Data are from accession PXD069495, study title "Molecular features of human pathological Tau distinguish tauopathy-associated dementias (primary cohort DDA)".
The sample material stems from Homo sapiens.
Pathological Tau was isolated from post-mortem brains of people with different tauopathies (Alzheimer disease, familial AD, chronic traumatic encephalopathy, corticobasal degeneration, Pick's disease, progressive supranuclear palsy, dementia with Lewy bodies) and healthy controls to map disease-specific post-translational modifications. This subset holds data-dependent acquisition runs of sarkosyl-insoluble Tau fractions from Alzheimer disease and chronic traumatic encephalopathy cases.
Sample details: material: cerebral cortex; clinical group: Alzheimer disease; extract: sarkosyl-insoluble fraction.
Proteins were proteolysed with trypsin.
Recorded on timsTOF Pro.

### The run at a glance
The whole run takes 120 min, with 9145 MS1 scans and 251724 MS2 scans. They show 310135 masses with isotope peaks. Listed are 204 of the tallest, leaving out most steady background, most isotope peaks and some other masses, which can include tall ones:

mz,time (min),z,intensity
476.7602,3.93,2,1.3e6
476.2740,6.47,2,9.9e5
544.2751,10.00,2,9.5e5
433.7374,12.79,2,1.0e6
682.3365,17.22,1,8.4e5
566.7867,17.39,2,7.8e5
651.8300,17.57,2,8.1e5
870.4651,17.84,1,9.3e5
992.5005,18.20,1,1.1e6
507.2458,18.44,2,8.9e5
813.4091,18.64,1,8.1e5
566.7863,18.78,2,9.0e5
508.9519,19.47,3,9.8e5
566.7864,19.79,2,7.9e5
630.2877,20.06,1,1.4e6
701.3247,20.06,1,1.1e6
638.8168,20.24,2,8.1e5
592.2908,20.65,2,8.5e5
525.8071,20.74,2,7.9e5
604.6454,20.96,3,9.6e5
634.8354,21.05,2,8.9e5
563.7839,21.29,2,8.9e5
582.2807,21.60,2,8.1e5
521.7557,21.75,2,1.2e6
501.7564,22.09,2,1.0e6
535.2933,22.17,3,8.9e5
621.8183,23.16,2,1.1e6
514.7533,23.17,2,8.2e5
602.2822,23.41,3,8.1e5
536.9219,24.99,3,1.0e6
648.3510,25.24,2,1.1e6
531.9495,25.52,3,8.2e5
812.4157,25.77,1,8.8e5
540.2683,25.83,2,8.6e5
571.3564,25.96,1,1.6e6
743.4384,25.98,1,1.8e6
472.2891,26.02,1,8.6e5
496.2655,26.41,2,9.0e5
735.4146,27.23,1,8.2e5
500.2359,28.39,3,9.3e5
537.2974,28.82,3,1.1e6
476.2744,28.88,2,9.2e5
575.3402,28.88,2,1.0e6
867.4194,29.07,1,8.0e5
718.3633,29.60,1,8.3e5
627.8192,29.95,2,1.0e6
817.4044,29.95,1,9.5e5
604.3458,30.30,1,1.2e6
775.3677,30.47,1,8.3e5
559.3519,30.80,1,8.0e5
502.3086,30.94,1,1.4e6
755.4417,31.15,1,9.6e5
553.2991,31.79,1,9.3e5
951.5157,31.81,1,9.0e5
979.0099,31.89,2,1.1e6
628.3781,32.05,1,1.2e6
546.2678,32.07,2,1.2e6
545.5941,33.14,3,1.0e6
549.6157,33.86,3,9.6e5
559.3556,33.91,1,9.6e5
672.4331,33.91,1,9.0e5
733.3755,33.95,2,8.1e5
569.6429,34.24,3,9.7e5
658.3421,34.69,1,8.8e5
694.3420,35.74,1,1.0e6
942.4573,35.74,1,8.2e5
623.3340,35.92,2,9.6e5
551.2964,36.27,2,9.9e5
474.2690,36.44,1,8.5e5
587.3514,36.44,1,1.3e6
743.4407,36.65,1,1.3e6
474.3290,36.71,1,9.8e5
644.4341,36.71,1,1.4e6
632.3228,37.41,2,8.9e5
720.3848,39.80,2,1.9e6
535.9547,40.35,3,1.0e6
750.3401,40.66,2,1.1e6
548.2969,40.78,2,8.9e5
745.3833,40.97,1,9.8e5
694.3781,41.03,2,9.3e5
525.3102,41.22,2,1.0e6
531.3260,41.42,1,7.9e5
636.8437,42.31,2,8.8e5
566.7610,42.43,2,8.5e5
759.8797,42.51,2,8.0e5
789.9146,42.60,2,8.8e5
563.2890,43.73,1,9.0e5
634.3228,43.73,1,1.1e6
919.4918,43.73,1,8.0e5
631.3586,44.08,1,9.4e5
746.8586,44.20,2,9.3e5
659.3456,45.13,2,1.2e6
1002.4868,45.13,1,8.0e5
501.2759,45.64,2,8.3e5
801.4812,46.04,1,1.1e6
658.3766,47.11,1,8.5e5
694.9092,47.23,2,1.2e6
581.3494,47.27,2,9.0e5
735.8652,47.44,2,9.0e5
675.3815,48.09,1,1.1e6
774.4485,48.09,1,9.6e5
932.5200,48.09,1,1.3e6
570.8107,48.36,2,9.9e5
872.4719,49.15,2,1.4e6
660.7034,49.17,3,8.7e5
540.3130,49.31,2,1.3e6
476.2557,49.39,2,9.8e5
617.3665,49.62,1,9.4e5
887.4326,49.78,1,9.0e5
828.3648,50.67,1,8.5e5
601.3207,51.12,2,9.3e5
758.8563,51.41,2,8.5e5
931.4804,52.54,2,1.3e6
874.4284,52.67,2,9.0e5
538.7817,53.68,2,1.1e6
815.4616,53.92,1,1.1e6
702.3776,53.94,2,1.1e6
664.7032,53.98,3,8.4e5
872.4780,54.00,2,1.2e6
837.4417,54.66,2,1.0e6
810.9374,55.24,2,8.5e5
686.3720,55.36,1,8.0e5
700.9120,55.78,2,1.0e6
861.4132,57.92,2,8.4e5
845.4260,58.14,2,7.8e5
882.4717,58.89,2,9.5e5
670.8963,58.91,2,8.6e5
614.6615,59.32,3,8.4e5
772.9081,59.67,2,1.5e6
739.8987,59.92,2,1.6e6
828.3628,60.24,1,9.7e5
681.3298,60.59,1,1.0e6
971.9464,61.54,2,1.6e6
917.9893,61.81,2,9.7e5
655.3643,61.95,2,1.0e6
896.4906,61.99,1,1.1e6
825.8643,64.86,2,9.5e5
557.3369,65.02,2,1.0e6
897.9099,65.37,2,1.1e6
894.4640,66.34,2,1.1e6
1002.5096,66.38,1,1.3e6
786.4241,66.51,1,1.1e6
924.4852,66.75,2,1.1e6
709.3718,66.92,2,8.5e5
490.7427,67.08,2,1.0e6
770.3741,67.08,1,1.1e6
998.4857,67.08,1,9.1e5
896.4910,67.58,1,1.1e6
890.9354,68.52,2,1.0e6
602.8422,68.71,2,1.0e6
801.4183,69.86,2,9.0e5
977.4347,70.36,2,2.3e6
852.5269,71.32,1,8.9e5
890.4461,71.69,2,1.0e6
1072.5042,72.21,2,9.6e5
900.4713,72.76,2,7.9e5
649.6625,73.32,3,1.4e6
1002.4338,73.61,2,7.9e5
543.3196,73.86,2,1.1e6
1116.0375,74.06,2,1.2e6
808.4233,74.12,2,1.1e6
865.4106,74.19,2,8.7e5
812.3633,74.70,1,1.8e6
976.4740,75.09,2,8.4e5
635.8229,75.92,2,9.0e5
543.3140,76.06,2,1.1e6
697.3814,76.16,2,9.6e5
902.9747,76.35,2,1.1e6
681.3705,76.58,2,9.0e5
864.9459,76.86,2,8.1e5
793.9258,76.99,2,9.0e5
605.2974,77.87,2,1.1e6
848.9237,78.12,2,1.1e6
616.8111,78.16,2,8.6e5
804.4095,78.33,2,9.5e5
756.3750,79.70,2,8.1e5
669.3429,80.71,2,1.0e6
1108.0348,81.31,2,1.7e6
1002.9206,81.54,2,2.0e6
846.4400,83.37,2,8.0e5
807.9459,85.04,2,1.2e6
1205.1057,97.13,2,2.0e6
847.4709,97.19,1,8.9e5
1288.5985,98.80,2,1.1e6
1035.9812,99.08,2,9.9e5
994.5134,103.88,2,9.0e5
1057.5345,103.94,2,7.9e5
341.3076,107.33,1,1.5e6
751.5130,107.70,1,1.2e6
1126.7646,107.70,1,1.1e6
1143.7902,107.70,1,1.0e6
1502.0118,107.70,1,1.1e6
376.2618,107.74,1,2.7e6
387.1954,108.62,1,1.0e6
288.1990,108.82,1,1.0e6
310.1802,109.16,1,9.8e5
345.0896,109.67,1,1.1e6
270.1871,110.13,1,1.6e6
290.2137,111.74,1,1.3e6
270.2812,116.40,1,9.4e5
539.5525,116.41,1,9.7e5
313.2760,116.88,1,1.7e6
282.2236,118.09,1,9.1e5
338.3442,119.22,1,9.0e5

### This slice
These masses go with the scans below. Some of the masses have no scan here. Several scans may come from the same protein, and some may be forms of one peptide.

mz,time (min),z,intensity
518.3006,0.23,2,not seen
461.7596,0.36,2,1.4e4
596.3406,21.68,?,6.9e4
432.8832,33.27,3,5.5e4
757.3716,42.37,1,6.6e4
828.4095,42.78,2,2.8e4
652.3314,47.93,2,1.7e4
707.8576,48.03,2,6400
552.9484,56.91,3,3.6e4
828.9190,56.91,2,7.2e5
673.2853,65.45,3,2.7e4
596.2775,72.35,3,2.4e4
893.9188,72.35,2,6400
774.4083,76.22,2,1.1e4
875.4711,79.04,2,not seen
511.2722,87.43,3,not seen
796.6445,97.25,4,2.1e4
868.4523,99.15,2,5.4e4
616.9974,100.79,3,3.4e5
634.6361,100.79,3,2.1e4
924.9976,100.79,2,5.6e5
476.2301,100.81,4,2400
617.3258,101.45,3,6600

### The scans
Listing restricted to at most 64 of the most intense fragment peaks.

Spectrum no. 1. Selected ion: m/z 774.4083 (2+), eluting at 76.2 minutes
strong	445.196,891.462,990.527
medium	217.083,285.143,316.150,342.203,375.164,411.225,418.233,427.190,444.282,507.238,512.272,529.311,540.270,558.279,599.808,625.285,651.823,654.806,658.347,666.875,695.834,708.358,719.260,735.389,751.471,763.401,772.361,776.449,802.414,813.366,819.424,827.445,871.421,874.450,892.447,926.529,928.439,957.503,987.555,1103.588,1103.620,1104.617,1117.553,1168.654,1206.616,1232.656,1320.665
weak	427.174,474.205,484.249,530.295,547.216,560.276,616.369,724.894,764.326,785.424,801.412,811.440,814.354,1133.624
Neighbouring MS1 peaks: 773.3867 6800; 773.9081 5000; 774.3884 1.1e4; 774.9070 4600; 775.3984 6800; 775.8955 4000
Sequences that fit: {"SEVELVQM[Oxidation]VVDGVK": "99%"}
Explained peaks: 990.53 is y9+, 891.46 is y8+, 445.20 is b4+, 540.27 is b5-H2O+, 874.45 is y8-NH3+, 926.53 is y9-CH4SO+, 763.40 is y7+, 1103.62 is y10+, 418.23 is y4+, 558.28 is b5+, 342.20 is int(VEL), 217.08 is b2+, 1168.65 is y11-CH4SO+, 316.15 is b3+, 1232.66 is y11+, 427.19 is b4-H2O+, 616.37 is y6+

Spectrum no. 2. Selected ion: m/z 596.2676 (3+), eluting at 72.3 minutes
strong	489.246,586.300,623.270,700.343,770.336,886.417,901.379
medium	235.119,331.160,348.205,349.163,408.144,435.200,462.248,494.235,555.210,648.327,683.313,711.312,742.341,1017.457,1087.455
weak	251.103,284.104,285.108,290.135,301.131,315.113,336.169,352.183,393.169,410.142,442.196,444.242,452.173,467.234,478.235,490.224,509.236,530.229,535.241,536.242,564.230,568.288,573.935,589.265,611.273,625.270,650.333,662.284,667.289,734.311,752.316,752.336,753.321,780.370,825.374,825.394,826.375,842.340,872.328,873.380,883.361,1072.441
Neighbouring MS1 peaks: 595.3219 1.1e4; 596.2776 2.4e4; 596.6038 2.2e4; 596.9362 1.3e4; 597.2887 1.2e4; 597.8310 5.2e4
Sequences that fit: {"SKDYEFMWNPHLGY": "99%"}
Explained peaks: 586.30 is y5+, 770.34 is b6+, 901.38 is b7+, 886.42 is y7+, 489.25 is y4+, 623.27 is b5+, 700.34 is y6+, 235.12 is int(PH), 1017.46 is y8+, 462.25 is int(NPHL), 1087.46 is b8+, 683.31 is y6-NH3+, 555.21 is int(DYEF), 408.14 is int(DYE), 742.34 is a6+, 349.16 is int(NPH), 348.21 is int(PHL), 435.20 is y7-NH3++, 331.16 is b3+, 301.13 is int(WN), 509.24 is y8++, 535.24 is int(WNPH), 753.32 is b6-NH3+, 883.36 is b7-H2O+, 752.32 is b6-H2O+, 873.38 is a7+, 352.18 is y3+

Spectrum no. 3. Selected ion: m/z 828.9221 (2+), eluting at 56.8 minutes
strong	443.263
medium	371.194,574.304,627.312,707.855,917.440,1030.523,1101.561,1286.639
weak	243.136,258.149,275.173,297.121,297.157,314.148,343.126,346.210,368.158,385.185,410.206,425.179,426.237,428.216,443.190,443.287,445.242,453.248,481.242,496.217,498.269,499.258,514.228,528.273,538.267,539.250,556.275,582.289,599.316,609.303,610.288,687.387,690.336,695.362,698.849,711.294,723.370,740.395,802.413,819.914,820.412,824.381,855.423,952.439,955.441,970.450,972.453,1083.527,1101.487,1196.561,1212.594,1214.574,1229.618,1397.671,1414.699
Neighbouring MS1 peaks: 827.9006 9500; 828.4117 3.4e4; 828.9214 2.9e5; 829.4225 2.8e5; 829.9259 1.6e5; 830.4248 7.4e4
Sequences that fit: {"LEQGQAIDDLMPAQK": "99%"}
Explained peaks: 443.26 is y4+, 917.44 is y8+, 1101.56 is y10+, 1030.52 is y9+, 574.30 is y5+, 627.31 is b6+, 1286.64 is y12+, 707.86 is y13++, 371.19 is b3+, 556.28 is b5+, 802.41 is y7+, 698.85 is y13-H2O++, 740.40 is b7+, 428.22 is b4+, 1083.53 is b10+, 687.39 is y6+, 1214.57 is b11+, 1229.62 is y11+, 820.41 is precursor-NH3++, 610.29 is b6-NH3+, 970.45 is b9+, 314.15 is int(QGQ), 609.30 is b6-H2O+, 346.21 is y3+, 243.14 is b2+, 539.25 is b5-NH3+, 1397.67 is y13-NH3+, 297.16 is int(PAQ), 599.32 is a6+, 385.19 is int(QGQA), 1414.70 is y13+, 819.91 is precursor-H2O++, 723.37 is b7-NH3+, 275.17 is y2+, 1212.59 is y11-NH3+, 855.42 is b8+, 258.15 is y2-NH3+, 538.27 is b5-H2O+, 426.24 is y4-NH3+, 443.19 is int(EQGQ), 410.21 is b4-H2O+, 952.44 is b9-H2O+, 1196.56 is b11-H2O+

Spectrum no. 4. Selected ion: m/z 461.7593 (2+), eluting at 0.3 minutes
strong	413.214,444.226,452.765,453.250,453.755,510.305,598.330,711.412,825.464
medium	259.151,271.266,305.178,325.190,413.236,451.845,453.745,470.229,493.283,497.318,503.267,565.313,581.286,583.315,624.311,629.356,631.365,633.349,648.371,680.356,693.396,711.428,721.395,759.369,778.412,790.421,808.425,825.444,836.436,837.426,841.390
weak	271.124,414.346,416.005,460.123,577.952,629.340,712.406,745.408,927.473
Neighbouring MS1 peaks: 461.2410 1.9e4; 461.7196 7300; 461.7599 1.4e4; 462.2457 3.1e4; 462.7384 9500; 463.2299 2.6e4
Sequences that fit: {"PNLGKHEK": "90%"}
Explained peaks: 711.41 is y6+, 825.46 is y7+, 598.33 is y5+, 413.21 is y3+, 510.31 is b5+, 453.25 is precursor-NH3++, 693.40 is y6-H2O+, 493.28 is b5-NH3+, 413.24 is y7++, 808.43 is y7-NH3+, 325.19 is b3+, 629.36 is b6-H2O+, 759.37 is b7-NH3+

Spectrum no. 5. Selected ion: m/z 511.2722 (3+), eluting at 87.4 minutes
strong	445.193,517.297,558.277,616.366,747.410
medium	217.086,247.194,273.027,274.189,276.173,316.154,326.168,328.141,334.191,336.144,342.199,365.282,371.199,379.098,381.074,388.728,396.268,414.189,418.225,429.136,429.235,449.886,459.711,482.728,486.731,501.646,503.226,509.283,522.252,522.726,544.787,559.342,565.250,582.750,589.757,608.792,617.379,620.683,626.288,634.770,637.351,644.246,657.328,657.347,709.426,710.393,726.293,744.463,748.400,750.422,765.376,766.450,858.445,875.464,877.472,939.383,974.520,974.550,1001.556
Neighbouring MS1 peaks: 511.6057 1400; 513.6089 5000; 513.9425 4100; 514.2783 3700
Relative to scan 1, this peptide measures about 16.01 Da lighter. Shared peaks include that scan's b2+, b3+, b4+, b5+, y4+ and y6+. Shifted by that mass: scan 1's y7+ to 747.41, y8+ to 875.46, y9+ to 974.52.
Sequences that fit: {"SEVELVQMVVDGVK": "99%"}
Explained peaks: 747.41 is y7+, 616.37 is y6+, 517.30 is y5+, 558.28 is b5+, 445.19 is b4+, 875.46 is y8+, 418.23 is y4+, 858.45 is y8-NH3+, 429.24 is y8-H2O++, 974.52 is y9+, 657.35 is b6+, 316.15 is b3+, 217.09 is b2+

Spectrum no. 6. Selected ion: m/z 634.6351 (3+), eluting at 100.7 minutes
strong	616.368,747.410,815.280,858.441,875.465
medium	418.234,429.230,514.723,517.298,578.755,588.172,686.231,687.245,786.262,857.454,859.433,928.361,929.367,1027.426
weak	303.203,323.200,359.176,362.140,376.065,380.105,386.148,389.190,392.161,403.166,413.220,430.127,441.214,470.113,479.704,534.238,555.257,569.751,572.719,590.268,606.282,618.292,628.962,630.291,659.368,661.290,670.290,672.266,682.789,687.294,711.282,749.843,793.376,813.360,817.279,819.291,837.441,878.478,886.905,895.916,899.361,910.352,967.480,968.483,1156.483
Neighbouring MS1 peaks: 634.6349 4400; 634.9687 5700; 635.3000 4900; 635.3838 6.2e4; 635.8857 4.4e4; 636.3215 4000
Relative to scan 5, the neutral mass is about 370.09 Da heavier. Recurring here: that scan's y4+, y5+, y6+, y7+ and y8+. Moved by the same mass: scan 5's b3+ to 686.23 (b6+ here), b4+ to 815.28 (b7+ here), b5+ to 928.36 (b8+ here), b6+ to 1027.43 (b9+ here).
Sequences that fit: {"LGFSEVELVQMVVDGVK, carrying an iron(III) ion in place of three protons (+52.911 Da) at an undetermined site": "90%"}
Explained peaks: 747.41 is y7+, 858.44 is y8-NH3+, 616.37 is y6+, 875.47 is y8+, 815.28 is b7+, 517.30 is y5+, 929.37 is b8+ M+1, 928.36 is b8+, 686.23 is b6+, 857.45 is y8-H2O+, 418.23 is y4+, 1027.43 is b9+, 429.23 is y8-H2O++, 303.20 is y3+, 628.96 is precursor-NH3+++, 359.18 is int(VQM), 910.35 is b8-H2O+

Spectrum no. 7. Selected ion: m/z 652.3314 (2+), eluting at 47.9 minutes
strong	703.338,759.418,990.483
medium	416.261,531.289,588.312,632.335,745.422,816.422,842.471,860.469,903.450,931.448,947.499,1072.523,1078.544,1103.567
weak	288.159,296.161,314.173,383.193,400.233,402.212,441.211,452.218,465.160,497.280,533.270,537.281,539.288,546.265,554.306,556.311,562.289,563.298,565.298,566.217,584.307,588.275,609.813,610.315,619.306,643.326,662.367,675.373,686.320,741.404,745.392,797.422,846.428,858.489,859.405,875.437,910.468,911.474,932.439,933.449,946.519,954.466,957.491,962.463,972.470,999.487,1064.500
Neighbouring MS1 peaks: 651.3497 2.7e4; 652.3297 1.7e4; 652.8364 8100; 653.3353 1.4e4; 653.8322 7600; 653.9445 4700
Sequences that fit: {"EALSSLDGDLAGR": "99%"}
Explained peaks: 703.34 is y7+, 990.48 is y10+, 816.42 is y8+, 903.45 is y9+, 588.31 is y6+, 1072.52 is b11+, 1103.57 is y11+, 416.26 is y4+, 531.29 is y5+, 383.19 is b4-H2O+, 972.47 is y10-H2O+, 686.32 is y7-NH3+, 314.17 is b3+, 643.33 is precursor-H2O++, 296.16 is b3-H2O+

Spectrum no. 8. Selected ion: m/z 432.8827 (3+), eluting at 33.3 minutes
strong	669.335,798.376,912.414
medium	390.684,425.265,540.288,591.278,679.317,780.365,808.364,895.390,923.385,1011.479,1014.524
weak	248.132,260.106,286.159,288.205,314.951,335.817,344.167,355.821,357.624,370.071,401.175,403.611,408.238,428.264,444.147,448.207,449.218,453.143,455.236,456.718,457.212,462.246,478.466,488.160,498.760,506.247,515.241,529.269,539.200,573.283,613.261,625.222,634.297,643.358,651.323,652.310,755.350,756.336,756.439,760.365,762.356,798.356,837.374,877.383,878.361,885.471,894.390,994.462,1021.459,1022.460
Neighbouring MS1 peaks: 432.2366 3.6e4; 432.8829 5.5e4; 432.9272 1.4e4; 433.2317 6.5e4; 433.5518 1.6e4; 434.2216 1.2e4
Sequences that fit: {"VWVNEEDHLR": "99%"}
Explained peaks: 912.41 is y7+, 669.34 is y5+, 798.38 is y6+, 540.29 is y4+, 425.27 is y3+, 895.39 is y7-NH3+, 1011.48 is y8+, 780.37 is y6-H2O+, 390.68 is y6-H2O++, 288.21 is y2+, 994.46 is y8-NH3+, 488.16 is int(NEED), 652.31 is y5-NH3+, 506.25 is y8++, 286.16 is b2+, 456.72 is y7++, 894.39 is y7-H2O+, 448.21 is y7-NH3++, 408.24 is y3-NH3+, 651.32 is y5-H2O+

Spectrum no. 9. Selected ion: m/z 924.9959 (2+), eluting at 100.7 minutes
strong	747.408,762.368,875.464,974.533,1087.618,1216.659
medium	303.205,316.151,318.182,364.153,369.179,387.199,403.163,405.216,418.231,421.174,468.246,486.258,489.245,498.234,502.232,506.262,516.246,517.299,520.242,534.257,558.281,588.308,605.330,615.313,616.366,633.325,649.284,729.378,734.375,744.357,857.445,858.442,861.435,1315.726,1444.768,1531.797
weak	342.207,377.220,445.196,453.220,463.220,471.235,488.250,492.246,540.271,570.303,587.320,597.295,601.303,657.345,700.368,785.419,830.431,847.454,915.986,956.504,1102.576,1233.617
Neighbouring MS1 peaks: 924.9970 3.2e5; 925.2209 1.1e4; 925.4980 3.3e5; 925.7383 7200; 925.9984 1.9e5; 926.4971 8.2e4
Compared with scan 6, this peptide measures about 52.91 Da lighter. Shared peaks include that scan's y3+, y4+, y5+, y6+ and y7+. Moved by the same mass: that scan's b6+ to 633.33, b7+ to 762.37, b8+ to 875.46, b9+ to 974.53.
Sequences that fit: {"LGFSEVELVQMVVDGVK": "99%"}
Explained peaks: 875.46 is b8+, 974.53 is b9+, 1216.66 is y11+, 1087.62 is y10+, 747.41 is y7+, 762.37 is b7+, 534.26 is b5+, 633.33 is b6+, 517.30 is y5+, 616.37 is y6+, 1315.73 is y12+, 418.23 is y4+, 516.25 is b5-H2O+, 605.33 is a6+, 615.31 is b6-H2O+, 858.44 is y8-NH3+, 506.26 is a5+, 387.20 is b4-H2O+, 857.45 is b8-H2O+, 744.36 is b7-H2O+, 421.17 is int(GFSE), 405.22 is b4+, 734.38 is a7+, 1444.77 is y13+, 364.15 is int(FSE), 1531.80 is y14+, 303.21 is y3+, 316.15 is int(SEV), 318.18 is b3+, 445.20 is int(SEVE), 847.45 is a8+, 1102.58 is b10+, 463.22 is int(FSEV), 915.99 is precursor-H2O++, 1233.62 is b11+, 377.22 is a4+, 956.50 is b9-H2O+

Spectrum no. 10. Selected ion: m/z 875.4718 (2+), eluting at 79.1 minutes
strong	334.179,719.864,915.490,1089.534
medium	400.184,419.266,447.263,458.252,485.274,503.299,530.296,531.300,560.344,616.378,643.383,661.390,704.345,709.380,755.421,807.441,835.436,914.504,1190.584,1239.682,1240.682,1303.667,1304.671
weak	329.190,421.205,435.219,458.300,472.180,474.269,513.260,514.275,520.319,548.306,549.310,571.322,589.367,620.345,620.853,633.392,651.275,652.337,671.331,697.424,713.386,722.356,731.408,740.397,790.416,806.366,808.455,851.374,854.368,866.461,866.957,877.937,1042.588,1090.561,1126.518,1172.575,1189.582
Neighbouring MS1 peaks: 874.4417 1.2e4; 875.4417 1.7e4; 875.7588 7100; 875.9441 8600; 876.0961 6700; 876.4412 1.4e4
Sequences that fit: {"LGYILTC[Propionamide]PSN[Deamidated]LGTGLR": "99%"}
Explained peaks: 915.49 is y9+, 334.18 is b3+, 1089.53 is y10+, 1190.58 is y11+, 447.26 is b4+, 458.25 is y9++, 1304.67 is b12+, 616.38 is y6+, 560.34 is b5+, 1303.67 is y12+, 419.27 is a4+, 643.38 is b6-H2O+, 661.39 is b6+, 807.44 is a7+, 485.27 is y5-H2O+, 835.44 is b7+, 503.30 is y5+, 866.96 is precursor-NH3++, 866.46 is precursor-H2O++, 1172.58 is y11-H2O+, 790.42 is y14++, 731.41 is y7+, 652.34 is y12++, 713.39 is y7-H2O+

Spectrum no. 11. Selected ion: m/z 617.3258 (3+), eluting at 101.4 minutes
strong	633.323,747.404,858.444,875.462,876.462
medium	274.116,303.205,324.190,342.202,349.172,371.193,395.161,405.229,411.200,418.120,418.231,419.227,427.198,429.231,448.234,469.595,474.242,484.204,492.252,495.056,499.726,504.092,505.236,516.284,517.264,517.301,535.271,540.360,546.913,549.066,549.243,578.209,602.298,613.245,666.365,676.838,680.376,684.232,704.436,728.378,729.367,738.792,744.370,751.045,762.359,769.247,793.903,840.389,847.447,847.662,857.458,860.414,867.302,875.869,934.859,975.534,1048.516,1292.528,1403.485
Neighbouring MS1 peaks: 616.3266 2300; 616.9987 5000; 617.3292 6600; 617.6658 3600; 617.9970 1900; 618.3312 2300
Compared with scan 9, the neutral mass is about 0.98 Da heavier. Shared peaks include that scan's b6+, b7+, b8+, y3+, y4+, y5+ and y7+.
Sequences that fit: {"LGFSEVELVQ[Deamidated]MVVDGVK": "98%"}
Explained peaks: 876.46 is y8+, 875.46 is b8+, 858.44 is y8-H2O+, 747.40 is y7+, 633.32 is b6+, 975.53 is y9+, 762.36 is b7+, 517.30 is y5+, 342.20 is int(VEL), 303.21 is y3+, 371.19 is int(VVDG), 418.23 is y4+, 744.37 is b7-H2O+, 857.46 is b8-H2O+, 860.41 is y16-NH3++

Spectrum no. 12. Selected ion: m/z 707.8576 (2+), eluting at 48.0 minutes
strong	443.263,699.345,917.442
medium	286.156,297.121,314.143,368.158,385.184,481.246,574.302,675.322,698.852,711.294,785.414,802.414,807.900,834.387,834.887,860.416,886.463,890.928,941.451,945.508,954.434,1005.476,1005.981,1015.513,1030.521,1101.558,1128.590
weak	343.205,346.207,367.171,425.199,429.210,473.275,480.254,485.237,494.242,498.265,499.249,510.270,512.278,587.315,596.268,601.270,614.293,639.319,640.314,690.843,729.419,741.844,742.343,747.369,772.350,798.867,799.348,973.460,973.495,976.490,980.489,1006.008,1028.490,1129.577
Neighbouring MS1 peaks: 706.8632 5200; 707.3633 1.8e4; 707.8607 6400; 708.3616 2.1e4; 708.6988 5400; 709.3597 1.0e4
Against scan 3, the neutral mass is about 242.13 Da lighter. The peaks in common include that scan's y3+, y4+, y5+, y7+, y8+, y9+ and y10+. Moved by the same mass: scan 3's b5+ to 314.14 (b3+ here), b6+ to 385.18 (b4+ here), b7+ to 498.27 (b5+ here).
Sequences that fit: {"QGQAIDDLMPAQK": "99%"}
Explained peaks: 443.26 is y4+, 917.44 is y8+, 699.35 is precursor-NH3++, 698.85 is precursor-H2O++, 297.12 is b3-NH3+, 574.30 is y5+, 1030.52 is y9+, 481.25 is b5-NH3+, 286.16 is a3+, 802.41 is y7+, 385.18 is b4+, 711.29 is b7-NH3+, 368.16 is b4-NH3+, 1101.56 is y10+, 314.14 is b3+, 954.43 is b9-H2O+, 596.27 is b6-NH3+, 480.25 is b5-H2O+, 498.27 is b5+, 367.17 is b4-H2O+, 346.21 is y3+

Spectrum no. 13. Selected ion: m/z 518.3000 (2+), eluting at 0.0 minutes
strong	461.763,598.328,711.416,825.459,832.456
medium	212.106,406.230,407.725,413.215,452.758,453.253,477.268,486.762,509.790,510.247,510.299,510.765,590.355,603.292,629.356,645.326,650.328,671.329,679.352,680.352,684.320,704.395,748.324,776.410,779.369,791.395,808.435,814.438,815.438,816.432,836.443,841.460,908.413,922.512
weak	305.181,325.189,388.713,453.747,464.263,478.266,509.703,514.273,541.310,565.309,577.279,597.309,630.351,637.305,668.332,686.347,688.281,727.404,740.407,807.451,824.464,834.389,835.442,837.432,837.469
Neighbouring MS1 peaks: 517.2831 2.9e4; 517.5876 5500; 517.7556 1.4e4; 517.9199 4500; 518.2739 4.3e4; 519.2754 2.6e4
Against scan 4, the neutral mass is about 113.08 Da heavier. The peaks in common include scan 4's y3+, y5+, y6+ and y7+.
Sequences that fit: {"LPNLGKHEK": "99%"}
Explained peaks: 825.46 is y7+, 461.76 is y8++, 598.33 is y5+, 711.42 is y6+, 413.22 is y3+, 922.51 is y8+, 808.44 is y7-NH3+, 509.79 is precursor-NH3++, 452.76 is y8-H2O++, 541.31 is y4+, 325.19 is b3+, 478.27 is b5-NH3+, 807.45 is y7-H2O+

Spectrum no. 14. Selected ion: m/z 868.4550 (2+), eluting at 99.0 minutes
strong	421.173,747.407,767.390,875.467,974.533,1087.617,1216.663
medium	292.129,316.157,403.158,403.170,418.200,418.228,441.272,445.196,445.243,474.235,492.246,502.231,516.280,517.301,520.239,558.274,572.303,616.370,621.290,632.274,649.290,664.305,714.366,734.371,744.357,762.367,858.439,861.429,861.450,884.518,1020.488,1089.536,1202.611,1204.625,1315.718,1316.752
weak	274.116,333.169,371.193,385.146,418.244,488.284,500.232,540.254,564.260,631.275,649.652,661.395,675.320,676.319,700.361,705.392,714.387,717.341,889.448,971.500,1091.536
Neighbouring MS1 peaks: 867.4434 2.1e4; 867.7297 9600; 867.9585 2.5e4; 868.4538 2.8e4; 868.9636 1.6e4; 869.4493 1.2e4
Against scan 9, this peptide measures about 113.08 Da lighter. The peaks in common include that scan's y4+, y5+, y6+, y7+, y10+, y11+ and y12+. Shifted by that mass: that scan's b4+ to 292.13 (b3+ here), b5+ to 421.17 (b4+ here), b6+ to 520.24 (b5+ here), b7+ to 649.29 (b6+ here), b8+ to 762.37 (b7+ here).
Sequences that fit: {"GFSEVELVQMVVDGVK": "99%"}
Explained peaks: 974.53 is y9+, 875.47 is y8+, 1216.66 is y11+, 747.41 is y7+, 421.17 is b4+, 1087.62 is y10+, 649.29 is b6+, 744.36 is b7-H2O+, 1315.72 is y12+, 621.29 is a6+, 762.37 is b7+, 517.30 is y5+, 403.16 is b4-H2O+, 858.44 is y8-NH3+, 861.43 is b8+, 616.37 is y6+, 492.25 is a5+, 445.20 is int(SEVE), 734.37 is a7+, 714.37 is y13-NH3++, 502.23 is b5-H2O+, 418.23 is y4+, 441.27 is int(VELV), 520.24 is b5+, 292.13 is b3+, 274.12 is b3-H2O+, 371.19 is int(VVDG), 631.28 is b6-H2O+

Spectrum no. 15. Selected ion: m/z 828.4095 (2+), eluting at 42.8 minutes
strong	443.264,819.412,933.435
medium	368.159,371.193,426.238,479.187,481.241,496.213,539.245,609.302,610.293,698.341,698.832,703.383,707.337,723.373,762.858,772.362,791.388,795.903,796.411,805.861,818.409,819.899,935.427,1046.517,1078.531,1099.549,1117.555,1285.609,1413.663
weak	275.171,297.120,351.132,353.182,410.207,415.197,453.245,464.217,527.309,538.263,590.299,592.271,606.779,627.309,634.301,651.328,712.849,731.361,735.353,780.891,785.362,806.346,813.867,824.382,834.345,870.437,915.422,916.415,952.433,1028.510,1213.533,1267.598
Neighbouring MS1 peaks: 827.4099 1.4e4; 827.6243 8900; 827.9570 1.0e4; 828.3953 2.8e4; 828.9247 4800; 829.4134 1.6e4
Compared with scan 3, this peptide measures about 1.03 Da lighter. Shared peaks include that scan's b3+, y2+ and y4+. Shifted by that mass, divided by the ion's charge: scan 3's b11+ to 1213.53, y12+ to 1285.61, y13+ to 1413.66, y13++ to 707.34.
Sequences that fit: {"LEQGQ[Ammonia-loss]AIDDLM[Oxidation]PAQK": "75%"}
Explained peaks: 443.26 is y4+, 933.44 is y8+, 1046.52 is y9+, 703.38 is y6+, 707.34 is y13++, 1285.61 is y12+, 1117.56 is y10+, 819.90 is precursor-NH3++, 818.41 is y7+, 426.24 is y4-NH3+, 698.83 is y13-NH3++, 371.19 is b3+, 723.37 is b7+, 1413.66 is y13+, 698.34 is y13-H2O++, 539.25 is b5+, 1099.55 is y10-H2O+, 368.16 is int(QGQ[Ammonia-loss]A), 762.86 is y14-H2O++, 916.42 is y8-NH3+, 275.17 is y2+, 1213.53 is b11+, 590.30 is y5+, 1028.51 is y9-H2O+, 915.42 is y8-H2O+, 297.12 is int(QGQ[Ammonia-loss]), 592.27 is b6-H2O+, 634.30 is y12-H2O++, 353.18 is b3-H2O+, 410.21 is b4-H2O+, 1267.60 is y12-H2O+

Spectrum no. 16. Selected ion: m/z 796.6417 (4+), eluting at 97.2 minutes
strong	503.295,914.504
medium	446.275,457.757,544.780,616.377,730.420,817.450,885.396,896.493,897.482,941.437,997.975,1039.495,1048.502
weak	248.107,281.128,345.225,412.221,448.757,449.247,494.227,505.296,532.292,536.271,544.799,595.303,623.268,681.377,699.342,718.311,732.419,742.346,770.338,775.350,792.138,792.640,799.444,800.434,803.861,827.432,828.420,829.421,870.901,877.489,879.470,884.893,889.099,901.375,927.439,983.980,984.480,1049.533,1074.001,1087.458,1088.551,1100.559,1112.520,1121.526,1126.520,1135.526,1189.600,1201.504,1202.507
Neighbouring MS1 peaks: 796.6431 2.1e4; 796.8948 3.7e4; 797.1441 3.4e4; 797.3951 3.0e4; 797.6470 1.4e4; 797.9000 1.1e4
Compared with scan 2, the neutral mass is about 1396.76 Da heavier. Shared peaks include that scan's b5+, b6+, b7+ and b8+.
Sequences that fit: {"SKDYEFMWNPHLGYILTC[Propionamide]PSNLGTGLR": "99%"}
Explained peaks: 914.50 is y9+, 503.30 is y5+, 730.42 is y7+, 457.76 is y9++, 941.44 is b15++, 817.45 is y8+, 1039.50 is b17-H2O++, 616.38 is y6+, 897.48 is y9-NH3+, 1048.50 is b17++, 885.40 is b14++ M+1, 997.98 is b16++, 544.78 is y10++, 896.49 is y9-H2O+, 446.28 is y4+, 1135.53 is b18++, 884.89 is b14++, 1126.52 is b18-H2O++, 1088.55 is y10+, 623.27 is b5+, 770.34 is b6+, 1087.46 is b8+, 742.35 is a6+, 901.38 is b7+, 449.25 is y9-NH3++, 412.22 is int(PSNL), 718.31 is b11++, 494.23 is b4+, 699.34 is b17+++, 595.30 is y11++, 1189.60 is y11+, 800.43 is y8-NH3+, 792.14 is precursor-H2O++++, 799.44 is y8-H2O+, 1202.51 is b9+ M+1, 681.38 is int(PHLGYI), 1201.50 is b9+, 345.23 is y3+, 536.27 is y10-NH3++

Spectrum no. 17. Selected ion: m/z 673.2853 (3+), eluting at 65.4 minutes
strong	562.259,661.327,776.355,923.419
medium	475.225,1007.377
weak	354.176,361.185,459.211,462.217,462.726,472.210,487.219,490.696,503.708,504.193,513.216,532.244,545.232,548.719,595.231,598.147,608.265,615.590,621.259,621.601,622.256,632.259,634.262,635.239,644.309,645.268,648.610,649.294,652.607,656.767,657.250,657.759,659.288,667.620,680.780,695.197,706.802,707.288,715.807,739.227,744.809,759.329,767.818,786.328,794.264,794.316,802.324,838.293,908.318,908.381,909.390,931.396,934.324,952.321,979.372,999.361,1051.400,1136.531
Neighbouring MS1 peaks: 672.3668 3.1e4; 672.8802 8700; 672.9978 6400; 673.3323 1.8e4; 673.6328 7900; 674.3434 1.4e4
Sequences that fit: unassigned

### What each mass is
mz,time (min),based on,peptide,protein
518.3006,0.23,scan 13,LPNLGKHEK,CKB
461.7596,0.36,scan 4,PNLGKHEK,CKB
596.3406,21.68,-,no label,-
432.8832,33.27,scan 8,VWVNEEDHLR,CKB (or a close relative)
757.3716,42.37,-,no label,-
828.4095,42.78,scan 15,LEQGQ[Ammonia-loss]AIDDLM[Oxidation]PAQK (uncertain),"CKB, if the peptide is right"
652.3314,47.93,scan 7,EALSSLDGDLAGR,CKB
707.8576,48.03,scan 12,QGQAIDDLMPAQK,CKB
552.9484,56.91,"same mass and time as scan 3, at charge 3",LEQGQAIDDLMPAQK,CKB
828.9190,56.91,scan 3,LEQGQAIDDLMPAQK,CKB
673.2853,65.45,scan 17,no label,-
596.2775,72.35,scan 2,SKDYEFMWNPHLGY,CKB
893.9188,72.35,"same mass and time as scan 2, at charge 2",SKDYEFMWNPHLGY,CKB
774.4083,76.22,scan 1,SEVELVQM[Oxidation]VVDGVK,CKB
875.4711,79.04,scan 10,LGYILTC[Propionamide]PSN[Deamidated]LGTGLR,CKB (or a close relative)
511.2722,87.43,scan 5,SEVELVQMVVDGVK,CKB
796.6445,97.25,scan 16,SKDYEFMWNPHLGYILTC[Propionamide]PSNLGTGLR,CKB
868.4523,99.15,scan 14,GFSEVELVQMVVDGVK,CKB
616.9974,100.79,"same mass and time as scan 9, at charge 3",LGFSEVELVQMVVDGVK,CKB
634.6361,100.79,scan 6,LGFSEVELVQMVVDGVK with an iron(III) ion in place of three protons (+52.911 Da); the site is not settled,CKB
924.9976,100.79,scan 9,LGFSEVELVQMVVDGVK,CKB
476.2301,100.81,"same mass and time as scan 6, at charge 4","LGFSEVELVQMVVDGVK plus an iron(III) ion in place of three protons (+52.911 Da), site not determined",CKB
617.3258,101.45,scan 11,LGFSEVELVQ[Deamidated]MVVDGVK,CKB

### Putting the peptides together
- Scans 1, 2, 3, 4, 5, 6, 7, 8, 9, 10, 11, 12, 13, 14 and 16: 12 peptides of Creatine kinase B-type (CKB, P12277). These scans cover residues 160-172, 227-236, 266-292, 299-307, 342-358 and 367-381 of its 381 residues. 2 of the peptides could also come from a close relative. Scan 15 may belong here too.